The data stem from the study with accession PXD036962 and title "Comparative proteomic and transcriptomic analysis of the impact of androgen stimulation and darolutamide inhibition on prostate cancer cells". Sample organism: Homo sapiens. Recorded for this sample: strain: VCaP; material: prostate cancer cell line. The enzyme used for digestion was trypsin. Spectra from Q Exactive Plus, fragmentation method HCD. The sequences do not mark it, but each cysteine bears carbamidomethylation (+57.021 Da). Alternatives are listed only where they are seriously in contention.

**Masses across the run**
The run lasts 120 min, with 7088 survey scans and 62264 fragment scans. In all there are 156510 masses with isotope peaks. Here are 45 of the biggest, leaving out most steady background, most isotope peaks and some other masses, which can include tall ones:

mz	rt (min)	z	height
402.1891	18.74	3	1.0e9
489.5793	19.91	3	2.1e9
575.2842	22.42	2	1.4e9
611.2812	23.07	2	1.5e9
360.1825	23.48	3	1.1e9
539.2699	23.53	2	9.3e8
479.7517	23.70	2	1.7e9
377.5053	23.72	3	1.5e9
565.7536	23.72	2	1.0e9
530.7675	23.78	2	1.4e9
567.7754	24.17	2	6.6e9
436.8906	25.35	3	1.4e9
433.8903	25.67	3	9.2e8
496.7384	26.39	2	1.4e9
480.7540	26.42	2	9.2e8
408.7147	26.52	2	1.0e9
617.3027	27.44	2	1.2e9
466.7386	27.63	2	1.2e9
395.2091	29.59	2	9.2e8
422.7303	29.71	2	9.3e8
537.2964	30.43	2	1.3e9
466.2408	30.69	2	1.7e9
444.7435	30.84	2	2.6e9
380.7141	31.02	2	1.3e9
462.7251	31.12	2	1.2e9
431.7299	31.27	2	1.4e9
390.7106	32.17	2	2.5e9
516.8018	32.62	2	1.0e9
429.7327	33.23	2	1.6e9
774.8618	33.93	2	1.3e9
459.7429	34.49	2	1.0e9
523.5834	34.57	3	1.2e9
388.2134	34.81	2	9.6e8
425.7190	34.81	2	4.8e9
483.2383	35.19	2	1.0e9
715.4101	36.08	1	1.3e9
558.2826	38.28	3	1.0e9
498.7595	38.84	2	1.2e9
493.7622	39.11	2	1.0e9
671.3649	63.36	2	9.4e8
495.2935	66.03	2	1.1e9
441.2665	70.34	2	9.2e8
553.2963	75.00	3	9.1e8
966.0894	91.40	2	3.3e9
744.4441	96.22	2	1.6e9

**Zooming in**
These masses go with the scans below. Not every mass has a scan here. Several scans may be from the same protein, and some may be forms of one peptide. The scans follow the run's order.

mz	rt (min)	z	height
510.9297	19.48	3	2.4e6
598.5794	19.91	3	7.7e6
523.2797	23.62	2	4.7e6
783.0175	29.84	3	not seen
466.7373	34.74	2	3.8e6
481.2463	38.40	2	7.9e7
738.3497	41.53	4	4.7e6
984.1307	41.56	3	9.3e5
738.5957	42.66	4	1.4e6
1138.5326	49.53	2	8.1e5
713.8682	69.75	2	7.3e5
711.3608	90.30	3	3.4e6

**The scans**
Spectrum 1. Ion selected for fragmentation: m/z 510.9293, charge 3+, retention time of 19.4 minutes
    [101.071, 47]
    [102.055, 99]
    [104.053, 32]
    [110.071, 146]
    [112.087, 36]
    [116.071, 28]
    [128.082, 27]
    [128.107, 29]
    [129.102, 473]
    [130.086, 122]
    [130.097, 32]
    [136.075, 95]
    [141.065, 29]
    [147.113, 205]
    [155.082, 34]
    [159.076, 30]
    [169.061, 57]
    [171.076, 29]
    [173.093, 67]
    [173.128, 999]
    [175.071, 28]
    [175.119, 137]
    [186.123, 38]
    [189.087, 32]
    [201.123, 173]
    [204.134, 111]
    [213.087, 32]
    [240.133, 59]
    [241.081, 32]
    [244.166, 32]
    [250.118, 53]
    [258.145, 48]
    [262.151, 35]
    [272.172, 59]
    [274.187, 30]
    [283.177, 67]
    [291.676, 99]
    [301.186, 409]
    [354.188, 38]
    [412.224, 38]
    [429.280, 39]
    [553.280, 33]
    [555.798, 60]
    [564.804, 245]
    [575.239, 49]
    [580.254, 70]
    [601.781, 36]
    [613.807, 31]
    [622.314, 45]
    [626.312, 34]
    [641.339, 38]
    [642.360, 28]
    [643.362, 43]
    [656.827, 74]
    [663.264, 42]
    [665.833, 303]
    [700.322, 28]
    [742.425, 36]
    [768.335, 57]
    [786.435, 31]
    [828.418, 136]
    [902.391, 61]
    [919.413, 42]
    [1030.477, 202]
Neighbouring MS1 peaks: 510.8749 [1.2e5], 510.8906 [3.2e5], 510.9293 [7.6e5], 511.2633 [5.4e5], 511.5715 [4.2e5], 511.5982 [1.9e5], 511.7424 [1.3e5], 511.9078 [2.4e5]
Ion assignments: 147.113 y1 +K | 204.134 y2 +G | 301.186 y3 +P | 429.280 y4 +K | 564.804 y10 2+ | 622.314 y11 2+ +D | 665.833 y12 2+ +S | 201.123 b2 +SL | 129.102 y1-H2O | 130.086 y1-NH3 | 186.123 y2-H2O | 283.177 y3-H2O | 555.798 y10-H2O 2+ | 613.807 y11-NH3 2+ | 656.827 y12-H2O 2+ | 173.128 a2 | 155.082 internal PG | 240.133 internal EK-H2O | 258.145 internal EK | 102.055 E immonium | 112.087 R-NH3 immonium
Candidates:
1. SLSDSREPTEKPGK (0.99)
Source protein: Zinc finger protein 318 (ZNF318, Q5VUA4)

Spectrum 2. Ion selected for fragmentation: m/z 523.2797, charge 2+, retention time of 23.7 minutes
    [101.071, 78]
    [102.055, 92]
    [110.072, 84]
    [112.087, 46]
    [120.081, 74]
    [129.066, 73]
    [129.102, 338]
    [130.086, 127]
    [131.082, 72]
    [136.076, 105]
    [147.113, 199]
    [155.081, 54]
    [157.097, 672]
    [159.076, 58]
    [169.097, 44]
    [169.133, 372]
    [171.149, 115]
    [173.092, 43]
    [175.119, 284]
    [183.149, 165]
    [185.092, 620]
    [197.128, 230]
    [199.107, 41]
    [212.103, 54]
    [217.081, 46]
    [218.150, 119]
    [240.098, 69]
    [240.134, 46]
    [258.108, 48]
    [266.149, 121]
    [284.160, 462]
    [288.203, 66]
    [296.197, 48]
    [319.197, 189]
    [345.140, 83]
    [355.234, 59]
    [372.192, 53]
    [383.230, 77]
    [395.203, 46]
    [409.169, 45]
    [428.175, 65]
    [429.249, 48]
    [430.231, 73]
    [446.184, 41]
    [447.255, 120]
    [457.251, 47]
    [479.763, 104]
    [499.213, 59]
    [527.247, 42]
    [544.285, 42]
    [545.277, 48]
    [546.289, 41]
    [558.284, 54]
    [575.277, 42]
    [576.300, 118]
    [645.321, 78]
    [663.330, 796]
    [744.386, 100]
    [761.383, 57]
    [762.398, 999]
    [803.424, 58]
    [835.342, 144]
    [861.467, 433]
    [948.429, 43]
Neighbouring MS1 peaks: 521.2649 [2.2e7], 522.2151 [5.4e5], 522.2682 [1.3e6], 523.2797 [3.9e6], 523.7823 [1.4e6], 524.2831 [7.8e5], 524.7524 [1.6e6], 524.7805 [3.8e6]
Ion assignments: 147.113 y1 +K | 218.150 y2 +A | 319.197 y3 +T | 447.255 y4 +Q | 576.300 y5 +E | 663.330 y6 +S | 762.398 y7 +V | 861.467 y8 +V | 479.763 y9 2+ +P | 185.092 b2 +SP | 284.160 b3 +V | 383.230 b4 +V | 129.102 y1-H2O | 130.086 y1-NH3 | 429.249 y4-H2O | 430.231 y4-NH3 | 558.284 y5-H2O | 645.321 y6-H2O | 744.386 y7-H2O | 266.149 b3-H2O | 157.097 a2 | 355.234 a4 | 155.081 internal TA-H2O | 169.133 internal PV-CO | 173.092 internal TA | 197.128 internal PV | 217.081 internal SE | 240.098 internal EQ-H2O | 258.108 internal EQ | 296.197 internal PVV | 345.140 internal SEQ | 101.071 Q immonium | 102.055 E immonium
Candidates:
1. SPVVSEQTAK (0.99)
Source protein: Histone-lysine N-methyltransferase 2C (KMT2C, Q8NEZ4)

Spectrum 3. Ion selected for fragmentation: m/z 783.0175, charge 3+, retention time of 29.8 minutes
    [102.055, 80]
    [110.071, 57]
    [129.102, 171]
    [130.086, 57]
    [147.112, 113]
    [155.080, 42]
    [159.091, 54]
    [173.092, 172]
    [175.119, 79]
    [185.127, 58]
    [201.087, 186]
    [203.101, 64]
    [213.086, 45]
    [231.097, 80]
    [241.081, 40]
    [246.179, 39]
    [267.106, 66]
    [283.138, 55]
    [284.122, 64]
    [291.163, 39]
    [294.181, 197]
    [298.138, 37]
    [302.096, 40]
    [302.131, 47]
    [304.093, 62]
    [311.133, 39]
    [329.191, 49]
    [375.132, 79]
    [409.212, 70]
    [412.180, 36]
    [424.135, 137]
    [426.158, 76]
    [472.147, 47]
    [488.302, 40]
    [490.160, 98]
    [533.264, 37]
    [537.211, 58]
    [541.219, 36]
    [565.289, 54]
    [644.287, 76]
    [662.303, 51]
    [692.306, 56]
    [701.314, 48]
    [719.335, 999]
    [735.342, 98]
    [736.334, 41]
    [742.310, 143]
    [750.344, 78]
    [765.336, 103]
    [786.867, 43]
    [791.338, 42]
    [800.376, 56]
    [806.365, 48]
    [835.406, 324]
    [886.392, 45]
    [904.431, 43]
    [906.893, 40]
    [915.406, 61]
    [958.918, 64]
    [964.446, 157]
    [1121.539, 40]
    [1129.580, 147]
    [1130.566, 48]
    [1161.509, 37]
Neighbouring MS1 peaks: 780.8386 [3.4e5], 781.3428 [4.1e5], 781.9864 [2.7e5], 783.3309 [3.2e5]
Ion assignments: 147.112 y1 +K | 291.163 y3 +GS | 533.264 y5 +QN | 662.303 y6 +E | 791.338 y7 +E | 904.431 y8 +L | 1129.580 y10 +PK | 565.289 y10 2+ | 786.867 y14 2+ | 835.406 y15 2+ +P | 915.406 y16 2+ +C | 958.918 y17 2+ +S | 201.087 b2 +AE | 302.131 b3 +T | 129.102 y1-H2O | 130.086 y1-NH3 | 644.287 y6-H2O | 906.893 y16-NH3 2+ | 284.122 b3-H2O | 173.092 a2 | 283.138 internal PGQ | 412.180 internal PGQE | 541.219 internal PGQEE | 102.055 E immonium
Candidates:
1. AETESCPGQEEPKLEEQNGSK (0.99)
Source protein: Histone-lysine N-methyltransferase 2C (KMT2C, Q8NEZ4)

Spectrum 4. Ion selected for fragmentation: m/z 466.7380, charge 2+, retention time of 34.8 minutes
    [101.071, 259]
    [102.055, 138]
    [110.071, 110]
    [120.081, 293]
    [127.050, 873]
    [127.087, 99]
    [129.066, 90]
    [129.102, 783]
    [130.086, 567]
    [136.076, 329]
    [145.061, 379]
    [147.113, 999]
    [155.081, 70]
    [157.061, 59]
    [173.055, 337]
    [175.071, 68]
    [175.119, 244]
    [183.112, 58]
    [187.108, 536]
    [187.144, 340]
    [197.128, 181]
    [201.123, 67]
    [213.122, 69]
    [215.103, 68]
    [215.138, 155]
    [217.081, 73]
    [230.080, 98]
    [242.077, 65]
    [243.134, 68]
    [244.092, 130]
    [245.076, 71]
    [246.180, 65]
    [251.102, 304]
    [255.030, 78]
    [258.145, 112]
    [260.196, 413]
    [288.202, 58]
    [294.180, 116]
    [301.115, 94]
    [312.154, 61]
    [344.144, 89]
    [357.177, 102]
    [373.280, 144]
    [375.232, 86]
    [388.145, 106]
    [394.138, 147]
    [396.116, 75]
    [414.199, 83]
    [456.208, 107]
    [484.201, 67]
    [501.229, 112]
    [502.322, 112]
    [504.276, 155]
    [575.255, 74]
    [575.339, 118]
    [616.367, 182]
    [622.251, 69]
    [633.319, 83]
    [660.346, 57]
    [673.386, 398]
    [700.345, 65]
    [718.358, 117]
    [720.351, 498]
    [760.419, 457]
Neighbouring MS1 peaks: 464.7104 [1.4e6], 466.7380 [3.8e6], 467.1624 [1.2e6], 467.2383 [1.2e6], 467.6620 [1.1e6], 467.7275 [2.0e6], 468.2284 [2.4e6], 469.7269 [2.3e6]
Ion assignments: 147.113 y1 +K | 260.196 y2 +L | 373.280 y3 +L | 502.322 y4 +E | 616.367 y5 +N | 673.386 y6 +G | 760.419 y7 +S | 173.055 b2 +GD | 129.102 y1-H2O | 130.086 y1-NH3 | 242.077 b3-H2O | 145.061 a2 | 301.115 internal GNE | 357.177 internal NEL | 388.145 internal SGNE | 414.199 internal GNEL | 102.055 E immonium
Candidates:
1. GDSGNELLK (0.99)
Source protein: Histone-lysine N-methyltransferase 2C (KMT2C, Q8NEZ4)
Looks chimeric with: DVSEELSR, 2+, precursor 467.73. Ions: 175.119 y1 | 215.103 b2 | 375.232 y3 | 504.276 y4 | 633.319 y5 | 720.351 y6

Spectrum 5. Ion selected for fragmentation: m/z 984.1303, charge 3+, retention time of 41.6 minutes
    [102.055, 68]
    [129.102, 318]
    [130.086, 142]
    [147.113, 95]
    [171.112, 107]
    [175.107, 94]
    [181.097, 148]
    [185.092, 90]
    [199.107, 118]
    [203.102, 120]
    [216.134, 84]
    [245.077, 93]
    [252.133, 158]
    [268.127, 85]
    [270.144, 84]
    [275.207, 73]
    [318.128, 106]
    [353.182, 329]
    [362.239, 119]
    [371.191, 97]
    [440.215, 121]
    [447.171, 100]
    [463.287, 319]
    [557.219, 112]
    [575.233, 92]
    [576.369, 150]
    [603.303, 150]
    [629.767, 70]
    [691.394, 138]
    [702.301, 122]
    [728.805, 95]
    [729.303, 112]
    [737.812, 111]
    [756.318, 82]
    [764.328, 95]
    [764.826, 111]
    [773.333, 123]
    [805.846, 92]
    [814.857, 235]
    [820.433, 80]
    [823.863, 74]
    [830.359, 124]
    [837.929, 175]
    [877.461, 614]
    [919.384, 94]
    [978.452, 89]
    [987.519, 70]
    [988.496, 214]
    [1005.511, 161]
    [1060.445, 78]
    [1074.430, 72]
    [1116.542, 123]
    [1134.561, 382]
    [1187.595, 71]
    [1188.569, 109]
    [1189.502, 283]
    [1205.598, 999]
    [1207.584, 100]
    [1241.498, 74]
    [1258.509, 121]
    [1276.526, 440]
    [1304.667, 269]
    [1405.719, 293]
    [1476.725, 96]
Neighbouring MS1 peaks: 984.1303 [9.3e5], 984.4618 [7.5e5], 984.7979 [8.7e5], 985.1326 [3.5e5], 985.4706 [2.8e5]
Ion assignments: 147.113 y1 +K | 275.207 y2 +K | 362.239 y3 +S | 463.287 y4 +T | 576.369 y5 +I | 691.394 y6 +D | 820.433 y7 +E | 877.461 y8 +G | 1005.511 y9 +Q | 1134.561 y10 +E | 1205.598 y11 +A | 603.303 y11 2+ | 1304.667 y12 +V | 1405.719 y13 +T | 837.929 y16 2+ +PTA | 1188.569 y22 2+ | 203.102 b2 +TT | 318.128 b3 +D | 447.171 b4 +E | 575.233 b6 +GA | 1060.445 b10 | 1189.502 b11 +E | 1276.526 b12 +S | 737.812 b14 2+ +PT | 773.333 b15 2+ +A | 823.863 b16 2+ +T | 129.102 y1-H2O | 130.086 y1-NH3 | 987.519 y9-H2O | 988.496 y9-NH3 | 1116.542 y10-H2O | 1187.595 y11-H2O | 185.092 b2-H2O | 557.219 b6-H2O | 1258.509 b12-H2O | 629.767 b12-H2O 2+ | 728.805 b14-H2O 2+ | 729.303 b14-NH3 2+ | 764.328 b15-H2O 2+ | 764.826 b15-NH3 2+ | 814.857 b16-H2O 2+ | 175.107 a2 | 978.452 precursor-NH3 3+ | 171.112 internal VA | 181.097 internal PT-H2O | 199.107 internal PT | 216.134 internal SK | 245.077 internal DE | 252.133 internal PTA-H2O | 270.144 internal PTA | 371.191 internal PTAT | 102.055 E immonium
Candidates:
1. TTDEGAKNNEESPTATVAEQGEDITSKK (0.99)
Source protein: Peptidyl-prolyl cis-trans isomerase FKBP5 (FKBP5, Q13451)

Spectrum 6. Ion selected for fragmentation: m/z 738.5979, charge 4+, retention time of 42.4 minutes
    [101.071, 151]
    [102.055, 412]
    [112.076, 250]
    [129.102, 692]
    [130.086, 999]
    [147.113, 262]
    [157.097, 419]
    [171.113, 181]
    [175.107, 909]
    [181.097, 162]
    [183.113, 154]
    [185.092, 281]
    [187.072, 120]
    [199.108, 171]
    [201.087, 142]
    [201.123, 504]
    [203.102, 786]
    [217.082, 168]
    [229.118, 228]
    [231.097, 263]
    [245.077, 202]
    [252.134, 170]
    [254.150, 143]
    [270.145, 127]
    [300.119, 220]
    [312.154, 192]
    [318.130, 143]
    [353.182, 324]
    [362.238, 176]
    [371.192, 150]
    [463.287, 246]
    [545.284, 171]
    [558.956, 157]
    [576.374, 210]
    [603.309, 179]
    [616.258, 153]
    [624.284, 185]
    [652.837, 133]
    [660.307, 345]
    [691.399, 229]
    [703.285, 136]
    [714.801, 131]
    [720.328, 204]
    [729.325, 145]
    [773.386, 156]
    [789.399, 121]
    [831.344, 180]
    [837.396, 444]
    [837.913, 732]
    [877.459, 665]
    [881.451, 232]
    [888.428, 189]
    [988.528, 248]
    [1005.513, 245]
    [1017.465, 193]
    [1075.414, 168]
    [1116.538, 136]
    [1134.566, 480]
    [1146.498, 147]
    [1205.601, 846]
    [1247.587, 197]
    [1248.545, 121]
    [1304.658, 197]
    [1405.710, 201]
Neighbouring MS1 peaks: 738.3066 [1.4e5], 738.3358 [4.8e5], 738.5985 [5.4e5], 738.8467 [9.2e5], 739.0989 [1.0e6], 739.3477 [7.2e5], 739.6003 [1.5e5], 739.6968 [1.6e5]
Ion assignments: 147.113 y1 +K | 362.238 y3 +SK | 463.287 y4 +T | 576.374 y5 +I | 691.399 y6 +D | 877.459 y8 +GE | 1005.513 y9 +Q | 1134.566 y10 +E | 1205.601 y11 +A | 603.309 y11 2+ | 1304.658 y12 +V | 652.837 y12 2+ | 1405.710 y13 +T | 789.399 y15 2+ +TA | 558.956 y16 3+ +P | 881.451 y17 2+ +S | 203.102 b2 +TT | 318.130 b3 +D | 129.102 y1-H2O | 130.086 y1-NH3 | 1116.538 y10-H2O | 185.092 b2-H2O | 300.119 b3-H2O | 175.107 a2 | 171.113 internal VA | 181.097 internal PT-H2O | 183.113 internal TV-H2O | 187.072 internal EG | 199.108 internal PT | 201.087 internal AE | 201.123 internal TV | 217.082 internal TD | 229.118 internal DI | 245.077 internal DE | 252.134 internal PTA-H2O | 270.145 internal PTA | 371.192 internal PTAT | 101.071 Q immonium | 102.055 E immonium
Candidates:
1. TTDEGAKN(deam)NEESPTATVAEQGEDITSKK (0.35)
2. TTDEGAKNNEESPTATVAEQGEDITSKK picked at isotope +1 (0.30)
3. TTDEGAKNN(deam)EESPTATVAEQGEDITSKK (0.30)
Source protein: Peptidyl-prolyl cis-trans isomerase FKBP5 (FKBP5, Q13451)

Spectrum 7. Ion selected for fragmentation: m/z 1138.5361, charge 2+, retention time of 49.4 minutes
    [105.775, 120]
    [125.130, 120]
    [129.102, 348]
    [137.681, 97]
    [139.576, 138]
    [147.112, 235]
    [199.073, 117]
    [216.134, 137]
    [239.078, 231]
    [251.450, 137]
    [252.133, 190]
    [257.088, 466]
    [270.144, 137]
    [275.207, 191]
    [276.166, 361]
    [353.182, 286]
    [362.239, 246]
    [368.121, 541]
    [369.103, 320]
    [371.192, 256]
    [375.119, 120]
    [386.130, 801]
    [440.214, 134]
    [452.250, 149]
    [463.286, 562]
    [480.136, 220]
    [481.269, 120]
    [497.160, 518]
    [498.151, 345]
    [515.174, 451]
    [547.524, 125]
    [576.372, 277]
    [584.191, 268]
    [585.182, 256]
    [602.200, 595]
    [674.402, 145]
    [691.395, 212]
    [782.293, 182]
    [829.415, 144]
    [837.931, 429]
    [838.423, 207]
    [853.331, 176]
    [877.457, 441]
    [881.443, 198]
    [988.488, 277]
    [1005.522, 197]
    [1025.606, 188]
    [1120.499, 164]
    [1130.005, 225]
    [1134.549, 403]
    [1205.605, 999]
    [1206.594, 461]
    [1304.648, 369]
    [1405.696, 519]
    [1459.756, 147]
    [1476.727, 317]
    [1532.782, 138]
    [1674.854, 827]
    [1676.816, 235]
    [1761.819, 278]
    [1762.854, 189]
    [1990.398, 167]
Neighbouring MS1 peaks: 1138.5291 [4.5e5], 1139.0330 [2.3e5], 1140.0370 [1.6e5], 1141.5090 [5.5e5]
Against scan 5, the neutral mass is about 674.31 Da lighter. The peaks in common include scan 5's y6, y8, y9, y10, y11, y12, y13 and y16 2+. Shifted by that mass: that scan's b10 to 386.130 (b3 here), b12 to 602.200 (b5 here).
Ion assignments: 147.112 y1 +K | 275.207 y2 +K | 362.239 y3 +S | 463.286 y4 +T | 576.372 y5 +I | 691.395 y6 +D | 877.457 y8 +GE | 1005.522 y9 +Q | 1134.549 y10 +E | 1205.605 y11 +A | 1304.648 y12 +V | 1405.696 y13 +T | 1476.727 y14 +A | 1674.854 y16 +PT | 837.931 y16 2+ | 881.443 y17 2+ +S | 257.088 b2 +(fo)-NN | 386.130 b3 +E | 515.174 b4 +E | 602.200 b5 +S | 129.102 y1-H2O | 988.488 y9-NH3 | 829.415 y16-NH3 2+ | 239.078 b2-H2O | 368.121 b3-H2O | 369.103 b3-NH3 | 497.160 b4-H2O | 498.151 b4-NH3 | 584.191 b5-H2O | 585.182 b5-NH3 | 782.293 b7-H2O | 853.331 b8-H2O | 1130.005 precursor-NH3 2+ | 216.134 internal SK | 252.133 internal PTA-H2O | 270.144 internal PTA | 371.192 internal PTAT
Candidates:
1. (fo)-NNEESPTATVAEQGEDITSKK (0.80)
Source protein: Peptidyl-prolyl cis-trans isomerase FKBP5 (FKBP5, Q13451), if the peptide is right

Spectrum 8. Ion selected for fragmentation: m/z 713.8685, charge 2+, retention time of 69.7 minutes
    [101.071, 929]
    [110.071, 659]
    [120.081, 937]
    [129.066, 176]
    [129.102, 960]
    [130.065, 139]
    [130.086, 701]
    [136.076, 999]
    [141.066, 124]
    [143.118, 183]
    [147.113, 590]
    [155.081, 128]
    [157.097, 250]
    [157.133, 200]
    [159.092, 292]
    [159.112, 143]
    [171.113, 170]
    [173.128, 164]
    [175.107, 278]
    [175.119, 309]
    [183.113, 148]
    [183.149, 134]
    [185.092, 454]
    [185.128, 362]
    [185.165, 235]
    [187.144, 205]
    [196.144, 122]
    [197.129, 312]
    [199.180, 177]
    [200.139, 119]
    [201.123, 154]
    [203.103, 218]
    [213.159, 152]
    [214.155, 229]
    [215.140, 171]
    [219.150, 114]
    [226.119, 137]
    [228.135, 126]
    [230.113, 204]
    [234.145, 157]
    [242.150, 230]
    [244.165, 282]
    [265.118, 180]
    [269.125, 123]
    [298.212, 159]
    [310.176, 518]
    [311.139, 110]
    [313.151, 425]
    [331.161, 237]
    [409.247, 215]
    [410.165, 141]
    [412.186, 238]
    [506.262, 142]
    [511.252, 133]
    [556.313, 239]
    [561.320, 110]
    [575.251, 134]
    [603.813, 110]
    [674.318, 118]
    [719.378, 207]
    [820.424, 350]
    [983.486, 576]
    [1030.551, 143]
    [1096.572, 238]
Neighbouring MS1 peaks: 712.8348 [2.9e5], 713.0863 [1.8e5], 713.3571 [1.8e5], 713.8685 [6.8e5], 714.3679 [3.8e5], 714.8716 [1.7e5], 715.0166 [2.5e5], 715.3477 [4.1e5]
Ion assignments: 147.113 y1 +K | 310.176 y2 +Y | 409.247 y3 +V | 556.313 y4 +F | 719.378 y5 +Y | 820.424 y6 +T | 983.486 y7 +Y | 1096.572 y8 +I | 203.103 b2 +TT | 331.161 b3 +Q | 129.102 y1-H2O | 130.086 y1-NH3 | 603.813 y9-H2O 2+ | 185.092 b2-H2O | 313.151 b3-H2O | 175.107 a2 | 214.155 internal QI-CO | 230.113 internal TQ | 242.150 internal QI | 265.118 internal YT | 311.139 internal YF | 412.186 internal TYF | 506.262 internal TQIY | 511.252 internal TYFV | 575.251 internal YTYF | 101.071 Q immonium | 120.081 F immonium | 136.076 Y immonium
Candidates:
1. TTQIYTYFVYK (0.99)
Source protein: Translocation protein SEC63 homolog (SEC63, Q9UGP8)

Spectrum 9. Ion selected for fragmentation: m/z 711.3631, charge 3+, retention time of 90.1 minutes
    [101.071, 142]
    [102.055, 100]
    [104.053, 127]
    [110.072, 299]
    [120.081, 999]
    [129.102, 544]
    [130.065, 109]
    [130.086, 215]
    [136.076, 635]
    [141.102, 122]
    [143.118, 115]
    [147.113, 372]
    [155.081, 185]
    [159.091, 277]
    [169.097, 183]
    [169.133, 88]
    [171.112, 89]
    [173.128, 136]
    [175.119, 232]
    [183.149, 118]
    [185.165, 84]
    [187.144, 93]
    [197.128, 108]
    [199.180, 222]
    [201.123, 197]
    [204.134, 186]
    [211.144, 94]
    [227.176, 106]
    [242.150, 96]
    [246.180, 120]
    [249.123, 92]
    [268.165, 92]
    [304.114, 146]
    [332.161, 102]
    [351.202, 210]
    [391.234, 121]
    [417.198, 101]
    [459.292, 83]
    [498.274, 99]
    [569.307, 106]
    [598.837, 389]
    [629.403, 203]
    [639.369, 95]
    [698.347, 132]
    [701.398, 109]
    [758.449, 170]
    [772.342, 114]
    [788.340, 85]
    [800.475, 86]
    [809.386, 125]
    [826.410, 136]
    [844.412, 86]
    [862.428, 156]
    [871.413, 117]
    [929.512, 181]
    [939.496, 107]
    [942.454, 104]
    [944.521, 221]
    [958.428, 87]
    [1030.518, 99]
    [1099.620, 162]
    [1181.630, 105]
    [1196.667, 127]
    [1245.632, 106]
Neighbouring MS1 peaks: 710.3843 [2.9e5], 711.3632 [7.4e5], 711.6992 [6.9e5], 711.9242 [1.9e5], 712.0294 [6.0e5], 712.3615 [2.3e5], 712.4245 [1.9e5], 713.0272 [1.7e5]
Ion assignments: 147.113 y1 +K | 204.134 y2 +G | 351.202 y3 +F | 498.274 y4 +F | 569.307 y5 +A | 698.347 y6 +E | 826.410 y7 +Q | 939.496 y8 +L | 862.428 b7 | 1030.518 b9 +PA | 129.102 y1-H2O | 130.086 y1-NH3 | 809.386 y7-NH3 | 844.412 b7-H2O | 942.454 b8-NH3 | 332.161 internal PAY | 101.071 Q immonium | 102.055 E immonium | 120.081 F immonium | 136.076 Y immonium
Candidates:
1. NKLEETFPAYLQEAFFGK (0.99)
Source protein: Histone-lysine N-methyltransferase 2C (KMT2C, Q8NEZ4)
Looks chimeric with: LLPGIEVLWTGPK, 2+, precursor 711.92. Ions: 227.176 b2 | 701.398 y6 | 929.512 y8 | 1099.620 y10 | 1196.667 y11

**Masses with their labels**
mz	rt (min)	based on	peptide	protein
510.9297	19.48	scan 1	SLSDSREPTEKPGK	ZNF318
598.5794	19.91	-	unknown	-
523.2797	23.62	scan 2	SPVVSEQTAK	KMT2C
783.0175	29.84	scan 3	AETESCPGQEEPKLEEQNGSK	KMT2C
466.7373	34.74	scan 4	GDSGNELLK	KMT2C
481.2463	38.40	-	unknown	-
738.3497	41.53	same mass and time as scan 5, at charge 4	TTDEGAKNNEESPTATVAEQGEDITSKK	FKBP5
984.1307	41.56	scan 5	TTDEGAKNNEESPTATVAEQGEDITSKK	FKBP5
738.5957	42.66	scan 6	TTDEGAKN(deam)NEESPTATVAEQGEDITSKK (modification uncertain)	FKBP5
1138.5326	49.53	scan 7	(fo)-NNEESPTATVAEQGEDITSKK (uncertain)	FKBP5, if the peptide is right
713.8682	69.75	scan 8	TTQIYTYFVYK	SEC63
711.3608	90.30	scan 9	NKLEETFPAYLQEAFFGK	KMT2C

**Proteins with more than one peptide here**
- Scans 2, 3, 4 and 9: 4 peptides of Histone-lysine N-methyltransferase 2C (KMT2C, Q8NEZ4). These scans cover residues 1353-1370, 1987-1996, 3723-3743 and 3770-3778 of its 4911 residues.